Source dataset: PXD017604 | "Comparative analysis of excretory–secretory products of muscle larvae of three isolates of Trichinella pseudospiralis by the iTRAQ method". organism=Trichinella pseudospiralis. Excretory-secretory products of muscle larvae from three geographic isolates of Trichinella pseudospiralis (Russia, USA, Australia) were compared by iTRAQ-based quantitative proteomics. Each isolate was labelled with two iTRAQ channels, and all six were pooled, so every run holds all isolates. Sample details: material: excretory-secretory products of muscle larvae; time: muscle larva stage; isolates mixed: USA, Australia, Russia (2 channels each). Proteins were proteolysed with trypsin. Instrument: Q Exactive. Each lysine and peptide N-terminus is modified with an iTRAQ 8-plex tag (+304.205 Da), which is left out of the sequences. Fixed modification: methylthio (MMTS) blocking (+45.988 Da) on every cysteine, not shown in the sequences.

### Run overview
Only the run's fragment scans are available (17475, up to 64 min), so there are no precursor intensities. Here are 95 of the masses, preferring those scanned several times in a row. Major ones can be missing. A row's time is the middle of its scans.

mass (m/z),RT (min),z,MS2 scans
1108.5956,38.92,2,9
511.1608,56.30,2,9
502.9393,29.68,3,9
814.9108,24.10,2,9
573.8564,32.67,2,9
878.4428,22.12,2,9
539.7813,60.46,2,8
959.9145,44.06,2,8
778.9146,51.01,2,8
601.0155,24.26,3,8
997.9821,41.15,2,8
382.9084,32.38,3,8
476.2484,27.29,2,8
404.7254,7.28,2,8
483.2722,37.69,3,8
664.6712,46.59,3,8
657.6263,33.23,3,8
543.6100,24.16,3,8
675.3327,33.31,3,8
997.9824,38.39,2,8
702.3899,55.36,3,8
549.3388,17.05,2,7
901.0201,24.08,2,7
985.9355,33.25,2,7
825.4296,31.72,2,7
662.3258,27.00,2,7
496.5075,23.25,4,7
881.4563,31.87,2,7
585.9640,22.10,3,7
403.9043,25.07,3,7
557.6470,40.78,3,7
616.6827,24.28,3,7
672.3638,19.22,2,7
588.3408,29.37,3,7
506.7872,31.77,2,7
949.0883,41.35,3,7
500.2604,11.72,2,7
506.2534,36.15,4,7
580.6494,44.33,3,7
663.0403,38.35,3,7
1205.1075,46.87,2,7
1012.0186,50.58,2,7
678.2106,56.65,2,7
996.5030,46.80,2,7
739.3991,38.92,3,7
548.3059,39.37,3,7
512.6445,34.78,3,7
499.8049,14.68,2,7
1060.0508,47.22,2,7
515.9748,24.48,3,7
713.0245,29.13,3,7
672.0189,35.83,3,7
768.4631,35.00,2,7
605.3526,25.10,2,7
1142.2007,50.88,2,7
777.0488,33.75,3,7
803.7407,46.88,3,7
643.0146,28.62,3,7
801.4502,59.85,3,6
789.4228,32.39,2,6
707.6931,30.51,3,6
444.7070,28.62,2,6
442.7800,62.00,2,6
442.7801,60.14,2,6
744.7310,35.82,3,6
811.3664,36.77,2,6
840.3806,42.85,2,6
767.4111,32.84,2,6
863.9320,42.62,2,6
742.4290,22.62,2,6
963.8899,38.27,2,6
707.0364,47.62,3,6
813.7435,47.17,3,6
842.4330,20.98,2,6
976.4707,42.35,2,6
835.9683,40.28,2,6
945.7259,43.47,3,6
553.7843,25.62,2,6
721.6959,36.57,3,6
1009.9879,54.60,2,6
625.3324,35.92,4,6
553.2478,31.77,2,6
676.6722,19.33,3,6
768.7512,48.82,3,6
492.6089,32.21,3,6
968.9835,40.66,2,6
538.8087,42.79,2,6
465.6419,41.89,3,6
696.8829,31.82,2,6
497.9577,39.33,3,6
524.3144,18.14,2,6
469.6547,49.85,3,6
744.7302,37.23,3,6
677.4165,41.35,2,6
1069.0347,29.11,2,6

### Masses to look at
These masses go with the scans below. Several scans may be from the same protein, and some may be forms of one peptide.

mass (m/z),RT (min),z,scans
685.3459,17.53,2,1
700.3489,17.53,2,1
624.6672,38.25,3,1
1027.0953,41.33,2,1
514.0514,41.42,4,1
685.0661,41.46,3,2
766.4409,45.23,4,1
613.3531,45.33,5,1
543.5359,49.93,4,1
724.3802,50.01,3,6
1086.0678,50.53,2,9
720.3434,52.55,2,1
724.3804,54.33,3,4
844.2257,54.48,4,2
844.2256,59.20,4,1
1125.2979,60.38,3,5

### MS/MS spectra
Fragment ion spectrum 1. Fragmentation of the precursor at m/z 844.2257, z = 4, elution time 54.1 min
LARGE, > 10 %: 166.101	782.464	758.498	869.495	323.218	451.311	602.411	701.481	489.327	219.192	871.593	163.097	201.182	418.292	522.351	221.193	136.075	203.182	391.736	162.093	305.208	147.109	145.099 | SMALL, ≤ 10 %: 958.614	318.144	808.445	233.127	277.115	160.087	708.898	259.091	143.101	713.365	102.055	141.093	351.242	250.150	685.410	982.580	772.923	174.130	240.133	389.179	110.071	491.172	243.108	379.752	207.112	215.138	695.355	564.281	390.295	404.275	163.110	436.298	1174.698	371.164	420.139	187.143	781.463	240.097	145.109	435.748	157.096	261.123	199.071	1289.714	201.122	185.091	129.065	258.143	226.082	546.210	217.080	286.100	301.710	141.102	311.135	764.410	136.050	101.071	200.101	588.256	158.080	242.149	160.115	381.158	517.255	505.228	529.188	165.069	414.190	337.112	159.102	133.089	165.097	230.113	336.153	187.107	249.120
Sequence: LALVGISSENQQAASVASFTLLSPYAK
Assignment confidence: very strong
Peak identities: {"y1": 451.311, "y2": 522.351, "y3": 685.410, "y4": 782.464, "y4(2+)": 391.736, "y5": 869.495, "y6": 982.580, "b1": 418.292, "b2": 489.327, "b3": 602.411, "b4": 701.481, "b5": 758.498, "b6": 871.593, "b7": 958.614, "b9": 1174.698, "a1": 390.295, "internal-AAS": 230.113, "internal-GIS-H2O": 240.133, "internal-GIS": 258.143, "internal-SFT-H2O": 318.144, "internal-SFT": 336.153, "internal-NQQ": 371.164, "Imm-Q": 101.071, "Imm-E": 102.055, "Imm-Y": 136.075, "tag ion": 305.208}

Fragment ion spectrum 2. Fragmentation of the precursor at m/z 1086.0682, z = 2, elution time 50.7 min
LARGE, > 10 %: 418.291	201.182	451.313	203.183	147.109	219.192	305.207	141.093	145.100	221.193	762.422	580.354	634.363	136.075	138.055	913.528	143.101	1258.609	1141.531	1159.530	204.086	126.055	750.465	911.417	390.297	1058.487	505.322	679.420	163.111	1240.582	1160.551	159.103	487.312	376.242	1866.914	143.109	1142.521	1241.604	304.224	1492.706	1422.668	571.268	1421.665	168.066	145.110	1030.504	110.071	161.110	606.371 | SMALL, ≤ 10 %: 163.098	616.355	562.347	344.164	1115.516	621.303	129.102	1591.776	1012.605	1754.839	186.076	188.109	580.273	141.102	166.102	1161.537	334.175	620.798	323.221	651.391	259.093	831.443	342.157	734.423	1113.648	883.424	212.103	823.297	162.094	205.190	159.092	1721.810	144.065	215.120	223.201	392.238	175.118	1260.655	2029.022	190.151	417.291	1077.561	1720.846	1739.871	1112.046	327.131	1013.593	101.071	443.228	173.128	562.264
Sequence: LSEQCFTVYAVEK
Assignment confidence: very strong
Peak identities: {"y1": 451.313, "y2": 580.354, "y3": 679.420, "y4": 750.465, "y5": 913.528, "y6": 1012.605, "y7": 1113.648, "b1": 418.291, "b2": 505.322, "b3": 634.363, "b4": 762.422, "b5": 911.417, "b6": 1058.487, "b7": 1159.530, "b8": 1258.609, "b9": 1421.665, "b10": 1492.706, "b11": 1591.776, "b12": 1720.846, "y2-H2O": 562.347, "b2-H2O": 487.312, "b3-H2O": 616.355, "b7-H2O": 1141.531, "b7-NH3": 1142.521, "b8-H2O": 1240.582, "b8-NH3": 1241.604, "a1": 390.297, "a3": 606.371, "a5": 883.424, "parent-NH3(2+)": 1077.561, "internal-VYA": 334.175, "Imm-Q": 101.071, "Imm-Y": 136.075, "b9 isotope": 1422.668}

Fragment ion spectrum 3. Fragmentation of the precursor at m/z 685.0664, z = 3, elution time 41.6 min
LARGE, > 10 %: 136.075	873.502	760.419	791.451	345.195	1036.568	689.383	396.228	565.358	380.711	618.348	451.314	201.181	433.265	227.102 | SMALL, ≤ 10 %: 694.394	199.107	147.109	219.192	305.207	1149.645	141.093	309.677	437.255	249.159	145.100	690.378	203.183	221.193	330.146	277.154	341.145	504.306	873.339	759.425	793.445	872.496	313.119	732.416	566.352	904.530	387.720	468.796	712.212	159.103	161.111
Sequence: QANAAIYLLPENK
Assignment confidence: very strong
Peak identities: {"y1": 451.314, "y2": 565.358, "y3": 694.394, "y4": 791.451, "y4(2+)": 396.228, "y5": 904.530, "b1": 433.265, "b2": 504.306, "b3": 618.348, "b4": 689.383, "b5": 760.419, "b6": 873.502, "b7": 1036.568, "b8": 1149.645, "y4-NH3(2+)": 387.720, "internal-PE-CO": 199.107, "internal-PE": 227.102, "internal-IY-CO": 249.159, "internal-IY": 277.154, "internal-PEN": 341.145, "Imm-Y": 136.075}

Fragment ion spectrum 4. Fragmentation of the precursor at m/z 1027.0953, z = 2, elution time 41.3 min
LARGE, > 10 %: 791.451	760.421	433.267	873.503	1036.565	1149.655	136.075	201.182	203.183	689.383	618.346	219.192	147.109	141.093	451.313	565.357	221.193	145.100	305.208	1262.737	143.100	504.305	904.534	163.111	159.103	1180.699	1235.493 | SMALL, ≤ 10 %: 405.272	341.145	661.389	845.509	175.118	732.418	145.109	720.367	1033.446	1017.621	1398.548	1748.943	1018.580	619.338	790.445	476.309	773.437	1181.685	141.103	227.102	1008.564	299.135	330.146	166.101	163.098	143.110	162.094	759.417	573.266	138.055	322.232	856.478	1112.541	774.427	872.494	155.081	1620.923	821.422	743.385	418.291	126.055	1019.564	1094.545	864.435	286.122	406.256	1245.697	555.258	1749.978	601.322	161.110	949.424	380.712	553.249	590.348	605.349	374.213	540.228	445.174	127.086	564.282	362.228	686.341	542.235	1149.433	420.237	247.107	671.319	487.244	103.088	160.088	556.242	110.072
Same neutral mass as scan 3, at another charge and at about the same time. The peaks in common include scan 3's b5, b6, b7, b8, y1, y2, y4 and y5.
Sequence: QANAAIYLLPENK
Assignment confidence: very strong
Peak identities: {"y1": 451.313, "y2": 565.357, "y4": 791.451, "y5": 904.534, "y6": 1017.621, "y12": 1620.923, "b1": 433.267, "b2": 504.305, "b3": 618.346, "b4": 689.383, "b5": 760.421, "b6": 873.503, "b7": 1036.565, "b8": 1149.655, "b9": 1262.737, "y4-H2O": 773.437, "y4-NH3": 774.427, "b3-NH3": 601.322, "b6-NH3": 856.478, "b9-NH3": 1245.697, "a1": 405.272, "a2": 476.309, "a3": 590.348, "a4": 661.389, "a6": 845.509, "parent-NH3(2+)": 1018.580, "internal-PE": 227.102, "internal-PEN": 341.145, "Imm-Y": 136.075, "tag ion": 305.208}

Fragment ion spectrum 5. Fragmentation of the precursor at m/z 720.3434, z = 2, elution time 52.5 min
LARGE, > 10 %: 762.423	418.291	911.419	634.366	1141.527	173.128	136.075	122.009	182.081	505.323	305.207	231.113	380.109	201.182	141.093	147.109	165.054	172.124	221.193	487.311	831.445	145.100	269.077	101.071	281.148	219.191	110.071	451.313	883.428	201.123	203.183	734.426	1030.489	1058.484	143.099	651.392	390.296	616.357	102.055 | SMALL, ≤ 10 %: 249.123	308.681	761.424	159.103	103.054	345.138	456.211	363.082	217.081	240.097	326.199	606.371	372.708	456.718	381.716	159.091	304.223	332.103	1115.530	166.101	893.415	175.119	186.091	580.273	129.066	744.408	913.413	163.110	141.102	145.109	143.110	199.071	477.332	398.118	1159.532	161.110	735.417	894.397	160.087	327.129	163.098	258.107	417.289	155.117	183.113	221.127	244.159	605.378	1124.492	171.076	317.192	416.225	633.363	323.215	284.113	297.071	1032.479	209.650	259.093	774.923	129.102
Against scan 2, this peptide measures about 731.45 Da lighter. Shared peaks include that scan's b1, b2, b3, b4, b5, b6 and b7. Moved by the same mass: scan 2's y5 to 182.081 (y1 here), y6 to 281.148 (y2 here).
Sequence: LSEQCFTVY
Assignment confidence: very strong
Peak identities: {"y1": 182.081, "y2": 281.148, "b1": 418.291, "b2": 505.323, "b3": 634.366, "b4": 762.423, "b5": 911.419, "b6": 1058.484, "b7": 1159.532, "b2-H2O": 487.311, "b3-H2O": 616.357, "b4-H2O": 744.408, "b5-H2O": 893.415, "b5-NH3": 894.397, "b7-H2O": 1141.527, "a1": 390.296, "a2": 477.332, "a3": 606.371, "a4": 734.426, "a5": 883.428, "a6": 1030.489, "internal-TV-CO": 173.128, "internal-TV-H2O": 183.113, "internal-SE-H2O": 199.071, "internal-TV": 201.123, "internal-SE": 217.081, "internal-FT-CO": 221.127, "internal-FT-H2O": 231.113, "internal-EQ-H2O": 240.097, "internal-FT": 249.123, "internal-EQ": 258.107, "internal-CF-CO": 269.077, "internal-CF": 297.071, "internal-SEQ-H2O": 327.129, "internal-SEQ": 345.138, "internal-CFT-H2O": 380.109, "internal-CFT": 398.118, "Imm-Q": 101.071, "Imm-E": 102.055, "Imm-Y": 136.075, "tag ion": 305.207}

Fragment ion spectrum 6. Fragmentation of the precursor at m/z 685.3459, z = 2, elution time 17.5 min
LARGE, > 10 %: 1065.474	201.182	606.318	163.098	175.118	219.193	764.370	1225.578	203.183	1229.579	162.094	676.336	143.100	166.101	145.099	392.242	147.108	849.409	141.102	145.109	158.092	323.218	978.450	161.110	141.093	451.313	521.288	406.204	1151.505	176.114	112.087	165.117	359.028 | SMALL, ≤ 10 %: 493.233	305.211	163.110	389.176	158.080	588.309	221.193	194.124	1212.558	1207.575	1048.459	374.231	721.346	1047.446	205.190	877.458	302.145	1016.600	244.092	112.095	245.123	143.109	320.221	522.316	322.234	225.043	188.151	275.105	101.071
Sequence: SEQDLSSGSR
Assignment confidence: very strong
Peak identities: {"y1": 175.118, "y4": 406.204, "y5": 493.233, "y6": 606.318, "y7": 721.346, "y8": 849.409, "y9": 978.450, "b1": 392.242, "b2": 521.288, "b4": 764.370, "b5": 877.458, "y1-NH3": 158.092, "y2-NH3": 245.123, "y3-NH3": 302.145, "y4-NH3": 389.176, "y6-H2O": 588.309, "parent-H2O(2+)": 676.336, "Imm-Q": 101.071, "Imm-R-NH3": 112.087, "tag ion": 305.211}

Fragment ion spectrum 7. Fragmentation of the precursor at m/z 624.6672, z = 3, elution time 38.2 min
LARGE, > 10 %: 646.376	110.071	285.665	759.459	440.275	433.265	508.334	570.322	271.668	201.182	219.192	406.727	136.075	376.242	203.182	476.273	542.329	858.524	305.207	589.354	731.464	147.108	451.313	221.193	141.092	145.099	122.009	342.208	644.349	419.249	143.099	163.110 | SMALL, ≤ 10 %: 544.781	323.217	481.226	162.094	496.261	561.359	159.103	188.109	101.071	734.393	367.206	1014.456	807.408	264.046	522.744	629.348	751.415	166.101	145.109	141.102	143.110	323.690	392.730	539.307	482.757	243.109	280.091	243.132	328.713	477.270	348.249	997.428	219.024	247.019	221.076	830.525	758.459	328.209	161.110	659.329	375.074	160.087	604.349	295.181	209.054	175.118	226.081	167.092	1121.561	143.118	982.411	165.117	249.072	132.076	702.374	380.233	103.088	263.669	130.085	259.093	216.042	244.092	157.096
Sequence: NGLGLVCNQDGK
Assignment confidence: very strong
Peak identities: {"y1": 451.313, "y2": 508.334, "y4": 751.415, "y6": 1014.456, "b1": 419.249, "b2": 476.273, "b3": 589.354, "b4": 646.376, "b5": 759.459, "b6": 858.524, "b8": 1121.561, "y4-NH3": 734.393, "y4-H2O(2+)": 367.206, "y6-NH3": 997.428, "b4-NH3": 629.348, "a3": 561.359, "a5": 731.464, "a6": 830.525, "Imm-Q": 101.071, "tag ion": 305.207}

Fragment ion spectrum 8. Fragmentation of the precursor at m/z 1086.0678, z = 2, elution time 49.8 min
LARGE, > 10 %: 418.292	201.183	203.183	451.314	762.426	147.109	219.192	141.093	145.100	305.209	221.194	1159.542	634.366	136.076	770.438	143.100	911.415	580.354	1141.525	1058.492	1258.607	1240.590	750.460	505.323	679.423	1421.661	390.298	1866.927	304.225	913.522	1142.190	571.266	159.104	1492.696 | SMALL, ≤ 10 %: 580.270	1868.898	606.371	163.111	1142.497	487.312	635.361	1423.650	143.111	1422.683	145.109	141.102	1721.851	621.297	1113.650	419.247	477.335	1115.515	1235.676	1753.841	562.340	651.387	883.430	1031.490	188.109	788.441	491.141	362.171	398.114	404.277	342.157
Same precursor as scan 2. Recurring here: scan 2's b9, b10, y1, y2, y3, y4, y5 and y7.
Sequence: LSEQCFTVYAVEK
Assignment confidence: very strong
Peak identities: {"y1": 451.314, "y2": 580.354, "y3": 679.423, "y4": 750.460, "y5": 913.522, "y7": 1113.650, "y12": 1753.841, "b1": 418.292, "b2": 505.323, "b3": 634.366, "b4": 762.426, "b5": 911.415, "b6": 1058.492, "b7": 1159.542, "b8": 1258.607, "b9": 1421.661, "b10": 1492.696, "y2-H2O": 562.340, "b2-H2O": 487.312, "b7-H2O": 1141.525, "b7-NH3": 1142.497, "b8-H2O": 1240.590, "a1": 390.298, "a2": 477.335, "a3": 606.371, "a5": 883.430, "internal-CFT": 398.114, "Imm-Y": 136.076, "tag ion": 305.209}

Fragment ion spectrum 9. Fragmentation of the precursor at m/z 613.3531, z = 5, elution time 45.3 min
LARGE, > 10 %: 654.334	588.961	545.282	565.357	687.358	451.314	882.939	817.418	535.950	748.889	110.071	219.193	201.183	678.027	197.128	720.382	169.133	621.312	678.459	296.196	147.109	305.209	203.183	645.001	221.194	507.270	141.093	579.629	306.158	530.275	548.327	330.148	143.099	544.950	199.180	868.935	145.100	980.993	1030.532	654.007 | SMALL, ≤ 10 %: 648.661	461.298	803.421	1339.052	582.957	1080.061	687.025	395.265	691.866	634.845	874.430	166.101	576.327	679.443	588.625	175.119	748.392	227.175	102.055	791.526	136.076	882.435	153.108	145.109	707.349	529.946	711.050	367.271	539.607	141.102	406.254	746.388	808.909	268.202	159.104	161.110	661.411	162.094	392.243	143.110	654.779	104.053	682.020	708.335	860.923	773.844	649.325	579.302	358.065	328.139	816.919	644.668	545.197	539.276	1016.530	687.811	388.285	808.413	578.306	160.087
Sequence: SDAEEKNNHMPVVVILLNK
Assignment confidence: very strong
Peak identities: {"y1": 451.314, "y2": 565.357, "y4": 791.526, "b1": 392.243, "b2": 507.270, "b3": 578.306, "b4": 707.349, "b6(2+)": 634.845, "b7(2+)": 691.866, "b8(2+)": 748.889, "b9(2+)": 817.418, "b9(3+)": 545.282, "b10(2+)": 882.939, "b10(3+)": 588.961, "b11(3+)": 621.312, "b12(2+)": 980.993, "b12(3+)": 654.334, "b13(2+)": 1030.532, "b13(3+)": 687.358, "b14(2+)": 1080.061, "b14(3+)": 720.382, "y2-NH3": 548.327, "y3-NH3": 661.411, "b9-H2O(2+)": 808.413, "b9-NH3(2+)": 808.909, "b10-NH3(2+)": 874.430, "internal-PV-CO": 169.133, "internal-PV": 197.128, "internal-IL-CO": 199.180, "internal-IL": 227.175, "internal-PVV": 296.196, "internal-PVVV": 395.265, "Imm-E": 102.055, "Imm-M": 104.053, "Imm-H": 110.071, "tag ion": 305.209}

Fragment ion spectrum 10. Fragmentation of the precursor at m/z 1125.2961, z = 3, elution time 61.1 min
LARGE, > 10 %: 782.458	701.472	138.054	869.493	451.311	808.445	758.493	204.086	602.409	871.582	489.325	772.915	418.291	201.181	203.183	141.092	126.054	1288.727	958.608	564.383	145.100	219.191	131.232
The same neutral mass as scan 1, at another charge, but 7 min later. Recurring here: scan 1's b3, b4, b5, b6, b7, y1, y4 and y5.
Sequence: LALVGISSENQQAASVASFTLLSPYAK
Assignment confidence: strong
Peak identities: {"y1": 451.311, "y4": 782.458, "y5": 869.493, "b1": 418.291, "b2": 489.325, "b3": 602.409, "b4": 701.472, "b5": 758.493, "b6": 871.582, "b7": 958.608, "b10": 1288.727}

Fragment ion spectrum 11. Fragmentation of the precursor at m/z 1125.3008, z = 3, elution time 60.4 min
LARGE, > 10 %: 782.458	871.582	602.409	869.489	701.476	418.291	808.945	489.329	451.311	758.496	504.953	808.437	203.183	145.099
Same neutral mass as scan 1, in a different charge state, but 6 min later. Recurring here: scan 1's b2, b3, b4, b5, b6, y1, y4 and y5.
Sequence: LALVGISSENQQAASVASFTLLSPYAK
Assignment confidence: strong
Peak identities: {"y1": 451.311, "y4": 782.458, "y5": 869.489, "b1": 418.291, "b2": 489.329, "b3": 602.409, "b4": 701.476, "b5": 758.496, "b6": 871.582}

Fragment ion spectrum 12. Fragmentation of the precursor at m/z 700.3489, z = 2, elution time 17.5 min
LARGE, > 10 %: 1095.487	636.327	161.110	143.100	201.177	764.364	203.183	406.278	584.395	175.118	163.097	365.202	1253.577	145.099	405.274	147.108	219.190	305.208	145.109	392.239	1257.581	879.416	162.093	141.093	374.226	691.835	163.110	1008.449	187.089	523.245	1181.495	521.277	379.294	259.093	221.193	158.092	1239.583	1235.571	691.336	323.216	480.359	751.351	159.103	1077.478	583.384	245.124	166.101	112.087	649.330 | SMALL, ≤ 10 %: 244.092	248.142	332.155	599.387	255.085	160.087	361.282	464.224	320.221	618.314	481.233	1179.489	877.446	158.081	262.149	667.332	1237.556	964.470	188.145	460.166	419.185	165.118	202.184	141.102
Sequence: SEQDLSSSSR
Assignment confidence: very strong
Peak identities: {"y1": 175.118, "y2": 262.149, "y5": 523.245, "y6": 636.327, "y7": 751.351, "y8": 879.416, "y9": 1008.449, "b1": 392.239, "b2": 521.277, "b3": 649.330, "b4": 764.364, "b5": 877.446, "b6": 964.470, "y1-NH3": 158.092, "y2-NH3": 245.124, "y3-NH3": 332.155, "y4-NH3": 419.185, "y6-H2O": 618.314, "parent-H2O(2+)": 691.336, "parent-NH3(2+)": 691.835, "Imm-R-NH3": 112.087, "tag ion": 305.208}

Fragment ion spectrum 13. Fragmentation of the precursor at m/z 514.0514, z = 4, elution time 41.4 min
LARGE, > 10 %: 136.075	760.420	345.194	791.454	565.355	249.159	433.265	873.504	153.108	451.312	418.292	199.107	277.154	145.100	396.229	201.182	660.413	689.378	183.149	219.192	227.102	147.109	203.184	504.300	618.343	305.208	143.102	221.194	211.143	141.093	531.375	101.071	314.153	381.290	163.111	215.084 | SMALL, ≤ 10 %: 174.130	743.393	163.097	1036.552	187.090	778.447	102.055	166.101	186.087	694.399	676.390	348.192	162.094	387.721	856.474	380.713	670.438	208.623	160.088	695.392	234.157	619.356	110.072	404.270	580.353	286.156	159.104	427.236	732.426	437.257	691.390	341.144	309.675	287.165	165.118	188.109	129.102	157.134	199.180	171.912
Same neutral mass as scan 4, in a different charge state and at about the same time. Shared peaks include scan 4's b3, b4, b5, b6, b7, y1, y2 and y4.
Sequence: QANAAIYLLPENK
Assignment confidence: very strong
Peak identities: {"y1": 451.312, "y2": 565.355, "y3": 694.399, "y4": 791.454, "y4(2+)": 396.229, "b1": 433.265, "b2": 504.300, "b3": 618.343, "b4": 689.378, "b5": 760.420, "b6": 873.504, "b7": 1036.552, "y3-H2O": 676.390, "y4-NH3(2+)": 387.721, "b5-NH3": 743.393, "b6-NH3": 856.474, "a5": 732.426, "internal-PEN": 341.144, "Imm-Q": 101.071, "Imm-E": 102.055, "Imm-Y": 136.075, "tag ion": 305.208}

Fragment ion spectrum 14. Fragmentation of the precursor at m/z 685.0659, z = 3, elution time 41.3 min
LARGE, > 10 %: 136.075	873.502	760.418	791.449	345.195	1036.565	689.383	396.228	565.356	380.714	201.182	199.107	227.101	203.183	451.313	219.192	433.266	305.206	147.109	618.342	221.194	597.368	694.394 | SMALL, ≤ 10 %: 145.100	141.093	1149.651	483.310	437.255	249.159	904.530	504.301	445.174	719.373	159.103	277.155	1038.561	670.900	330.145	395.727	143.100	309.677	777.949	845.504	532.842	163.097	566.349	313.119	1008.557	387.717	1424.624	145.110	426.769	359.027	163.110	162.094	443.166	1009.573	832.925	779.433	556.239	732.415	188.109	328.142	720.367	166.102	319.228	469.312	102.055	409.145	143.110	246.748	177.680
Same neutral mass as scan 4, at another charge and at about the same time. Shared peaks include that scan's b5, b6, b7, b8, y1, y2, y4 and y5.
Sequence: QANAAIYLLPENK
Assignment confidence: very strong
Peak identities: {"y1": 451.313, "y2": 565.356, "y3": 694.394, "y4": 791.449, "y4(2+)": 396.228, "y5": 904.530, "b1": 433.266, "b2": 504.301, "b3": 618.342, "b4": 689.383, "b5": 760.418, "b6": 873.502, "b7": 1036.565, "b8": 1149.651, "y4-NH3(2+)": 387.717, "a6": 845.504, "internal-PE-CO": 199.107, "internal-PE": 227.101, "Imm-E": 102.055, "Imm-Y": 136.075}

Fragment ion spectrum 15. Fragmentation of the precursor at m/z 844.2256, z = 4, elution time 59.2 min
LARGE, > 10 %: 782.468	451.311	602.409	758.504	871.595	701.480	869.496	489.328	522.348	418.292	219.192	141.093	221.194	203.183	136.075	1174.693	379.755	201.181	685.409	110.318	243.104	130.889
The same precursor as scan 1, but 5 min later. The peaks in common include scan 1's b5, b6, b9, y1, y2, y3, y4 and y5.
Sequence: LALVGISSENQQAASVASFTLLSPYAK
Assignment confidence: strong
Peak identities: {"y1": 451.311, "y2": 522.348, "y3": 685.409, "y4": 782.468, "y5": 869.496, "b1": 418.292, "b2": 489.328, "b3": 602.409, "b4": 701.480, "b5": 758.504, "b6": 871.595, "b9": 1174.693, "internal-NQ": 243.104, "Imm-Y": 136.075}

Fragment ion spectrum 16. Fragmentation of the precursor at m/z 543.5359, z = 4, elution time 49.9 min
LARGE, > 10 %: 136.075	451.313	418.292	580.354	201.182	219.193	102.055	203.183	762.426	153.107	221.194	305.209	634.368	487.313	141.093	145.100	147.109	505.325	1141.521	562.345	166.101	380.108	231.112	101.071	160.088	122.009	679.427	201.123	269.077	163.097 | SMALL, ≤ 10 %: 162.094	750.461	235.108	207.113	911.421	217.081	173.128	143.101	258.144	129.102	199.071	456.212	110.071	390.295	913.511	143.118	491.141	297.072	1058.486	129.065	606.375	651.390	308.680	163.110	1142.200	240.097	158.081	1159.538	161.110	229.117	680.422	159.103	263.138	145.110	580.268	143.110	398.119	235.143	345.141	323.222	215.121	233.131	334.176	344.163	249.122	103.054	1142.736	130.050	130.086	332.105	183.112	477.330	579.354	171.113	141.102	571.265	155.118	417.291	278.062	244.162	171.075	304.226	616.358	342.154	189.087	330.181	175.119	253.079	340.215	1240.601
Same neutral mass as scan 8, at another charge and at about the same time. Shared peaks include that scan's b5, b6, b7, y1, y2, y3, y4 and y5.
Sequence: LSEQCFTVYAVEK
Assignment confidence: very strong
Peak identities: {"y1": 451.313, "y2": 580.354, "y3": 679.427, "y3(2+)": 340.215, "y4": 750.461, "y5": 913.511, "b1": 418.292, "b2": 505.325, "b3": 634.368, "b4": 762.426, "b5": 911.421, "b6": 1058.486, "b7": 1159.538, "y2-H2O": 562.345, "b2-H2O": 487.313, "b3-H2O": 616.358, "b7-H2O": 1141.521, "b8-H2O": 1240.601, "a1": 390.295, "a2": 477.330, "a3": 606.375, "internal-AV-CO": 143.118, "internal-AV": 171.113, "internal-TV-CO": 173.128, "internal-TV-H2O": 183.112, "internal-SE-CO": 189.087, "internal-SE-H2O": 199.071, "internal-TV": 201.123, "internal-YA-CO": 207.113, "internal-SE": 217.081, "internal-VE": 229.117, "internal-FT-H2O": 231.112, "internal-YA": 235.108, "internal-VY-CO": 235.143, "internal-FT": 249.122, "internal-VY": 263.138, "internal-CF-CO": 269.077, "internal-QC": 278.062, "internal-CF": 297.072, "internal-VYA": 334.176, "internal-SEQ": 345.141, "internal-CFT-H2O": 380.108, "internal-CFT": 398.119, "Imm-Q": 101.071, "Imm-E": 102.055, "Imm-Y": 136.075, "tag ion": 305.209}

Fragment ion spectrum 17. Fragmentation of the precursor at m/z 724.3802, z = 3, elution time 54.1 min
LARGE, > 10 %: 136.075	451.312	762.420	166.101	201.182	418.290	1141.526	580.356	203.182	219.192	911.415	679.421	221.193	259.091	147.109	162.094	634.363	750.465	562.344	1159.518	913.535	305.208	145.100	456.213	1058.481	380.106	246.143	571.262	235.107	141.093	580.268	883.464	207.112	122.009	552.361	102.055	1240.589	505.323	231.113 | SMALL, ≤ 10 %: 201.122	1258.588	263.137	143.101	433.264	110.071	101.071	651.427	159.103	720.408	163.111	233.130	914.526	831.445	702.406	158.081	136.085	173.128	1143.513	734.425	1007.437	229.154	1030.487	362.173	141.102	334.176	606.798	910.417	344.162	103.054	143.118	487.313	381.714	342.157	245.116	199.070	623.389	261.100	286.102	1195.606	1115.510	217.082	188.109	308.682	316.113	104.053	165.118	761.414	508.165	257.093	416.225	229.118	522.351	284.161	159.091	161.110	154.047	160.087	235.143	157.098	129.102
The same neutral mass as scan 8, in a different charge state, but 4 min later. The peaks in common include scan 8's b5, b6, b7, b8, y1, y2, y3 and y4.
Sequence: LSEQCFTVYAVEK
Assignment confidence: very strong
Peak identities: {"y1": 451.312, "y2": 580.356, "y3": 679.421, "y4": 750.465, "b1": 418.290, "b2": 505.323, "b3": 634.363, "b4": 762.420, "b5": 911.415, "b6": 1058.481, "b7": 1159.518, "b8": 1258.588, "y2-H2O": 562.344, "b2-H2O": 487.313, "b7-H2O": 1141.526, "b8-H2O": 1240.589, "a4": 734.425, "a6": 1030.487, "internal-TV-CO": 173.128, "internal-TV": 201.122, "internal-YA-CO": 207.112, "internal-YA": 235.107, "internal-VY-CO": 235.143, "internal-VY": 263.137, "Imm-Q": 101.071, "Imm-E": 102.055, "Imm-Y": 136.075, "tag ion": 305.208}

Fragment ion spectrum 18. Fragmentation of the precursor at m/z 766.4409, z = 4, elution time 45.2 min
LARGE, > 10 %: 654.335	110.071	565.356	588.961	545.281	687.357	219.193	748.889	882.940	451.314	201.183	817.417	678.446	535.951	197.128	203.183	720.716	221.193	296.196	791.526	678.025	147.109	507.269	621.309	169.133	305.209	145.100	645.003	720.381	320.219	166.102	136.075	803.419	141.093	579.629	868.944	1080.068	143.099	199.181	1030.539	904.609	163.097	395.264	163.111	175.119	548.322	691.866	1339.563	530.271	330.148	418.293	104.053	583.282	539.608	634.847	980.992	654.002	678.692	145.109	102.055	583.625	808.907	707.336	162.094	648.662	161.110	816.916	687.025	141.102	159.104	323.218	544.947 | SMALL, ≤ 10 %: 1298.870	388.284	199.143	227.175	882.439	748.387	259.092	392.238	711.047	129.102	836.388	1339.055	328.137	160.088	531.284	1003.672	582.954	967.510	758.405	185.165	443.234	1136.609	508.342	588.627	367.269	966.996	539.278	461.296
Same neutral mass as scan 9, at another charge and at about the same time. Shared peaks include that scan's b12(3+), b13(2+), b13(3+), b14(2+), b14(3+), y1, y2 and y4.
Sequence: SDAEEKNNHMPVVVILLNK
Assignment confidence: very strong
Peak identities: {"y1": 451.314, "y2": 565.356, "y3": 678.446, "y4": 791.526, "y5": 904.609, "y6": 1003.672, "y9": 1298.870, "b1": 392.238, "b2": 507.269, "b4": 707.336, "b5": 836.388, "b6(2+)": 634.847, "b7(2+)": 691.866, "b8(2+)": 748.889, "b9(2+)": 817.417, "b9(3+)": 545.281, "b10(2+)": 882.940, "b10(3+)": 588.961, "b11(3+)": 621.309, "b12(2+)": 980.992, "b12(3+)": 654.335, "b13(2+)": 1030.539, "b13(3+)": 687.357, "b14(2+)": 1080.068, "b14(3+)": 720.381, "b15(2+)": 1136.609, "b9-NH3(2+)": 808.907, "internal-PV-CO": 169.133, "internal-PV": 197.128, "internal-VV": 199.143, "internal-IL-CO": 199.181, "internal-IL": 227.175, "internal-EE": 259.092, "internal-PVV": 296.196, "internal-PVVV": 395.264, "internal-PVVVI": 508.342, "Imm-E": 102.055, "Imm-M": 104.053, "Imm-H": 110.071, "tag ion": 305.209, "b14(3+) isotope": 720.716}

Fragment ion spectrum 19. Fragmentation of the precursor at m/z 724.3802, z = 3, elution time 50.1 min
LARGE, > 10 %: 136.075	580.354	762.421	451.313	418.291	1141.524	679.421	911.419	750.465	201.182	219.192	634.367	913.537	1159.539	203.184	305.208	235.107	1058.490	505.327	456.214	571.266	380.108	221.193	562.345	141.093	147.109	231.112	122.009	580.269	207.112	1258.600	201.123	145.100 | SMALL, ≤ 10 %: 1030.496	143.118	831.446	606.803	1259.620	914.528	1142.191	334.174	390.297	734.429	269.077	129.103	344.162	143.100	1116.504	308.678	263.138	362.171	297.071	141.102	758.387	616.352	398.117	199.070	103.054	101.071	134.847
The same precursor as scan 17, but 4 min earlier. Shared peaks include scan 17's b5, b6, b7, b8, y1, y2, y3 and y4.
Sequence: LSEQCFTVYAVEK
Assignment confidence: very strong
Peak identities: {"y1": 451.313, "y2": 580.354, "y3": 679.421, "y4": 750.465, "y5": 913.537, "b1": 418.291, "b2": 505.327, "b3": 634.367, "b4": 762.421, "b5": 911.419, "b6": 1058.490, "b7": 1159.539, "b8": 1258.600, "y2-H2O": 562.345, "b3-H2O": 616.352, "b7-H2O": 1141.524, "a1": 390.297, "a4": 734.429, "a6": 1030.496, "internal-TV": 201.123, "internal-YA-CO": 207.112, "internal-YA": 235.107, "internal-VY": 263.138, "internal-CF-CO": 269.077, "internal-CF": 297.071, "internal-VYA": 334.174, "internal-CFT-H2O": 380.108, "internal-CFT": 398.117, "Imm-Q": 101.071, "Imm-Y": 136.075, "tag ion": 305.208}

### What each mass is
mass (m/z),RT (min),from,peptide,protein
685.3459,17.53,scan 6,SEQDLSSGSR,HIRA
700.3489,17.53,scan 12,SEQDLSSSSR,a variant or close relative of HIRA
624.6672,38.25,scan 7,NGLGLVCNQDGK,HIRA
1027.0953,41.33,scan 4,QANAAIYLLPENK,HIRA
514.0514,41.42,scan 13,QANAAIYLLPENK,HIRA
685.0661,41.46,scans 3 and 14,QANAAIYLLPENK,HIRA
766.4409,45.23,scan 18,SDAEEKNNHMPVVVILLNK,HIRA
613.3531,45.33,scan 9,SDAEEKNNHMPVVVILLNK,HIRA
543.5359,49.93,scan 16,LSEQCFTVYAVEK,HIRA
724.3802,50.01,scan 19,LSEQCFTVYAVEK,HIRA
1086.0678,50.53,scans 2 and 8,LSEQCFTVYAVEK,HIRA
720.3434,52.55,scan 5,LSEQCFTVY,HIRA
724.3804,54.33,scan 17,LSEQCFTVYAVEK,HIRA
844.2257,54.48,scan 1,LALVGISSENQQAASVASFTLLSPYAK,HIRA
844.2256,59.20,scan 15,LALVGISSENQQAASVASFTLLSPYAK,HIRA
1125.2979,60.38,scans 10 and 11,LALVGISSENQQAASVASFTLLSPYAK,HIRA

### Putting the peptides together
- Scans 1, 2, 3, 4, 5, 6, 7, 8, 9, 10, 11, 12, 13, 14, 15, 16, 17, 18 and 19: 8 peptides of Protein HIRA (HIRA, A0A0V1F627) or of its close relatives.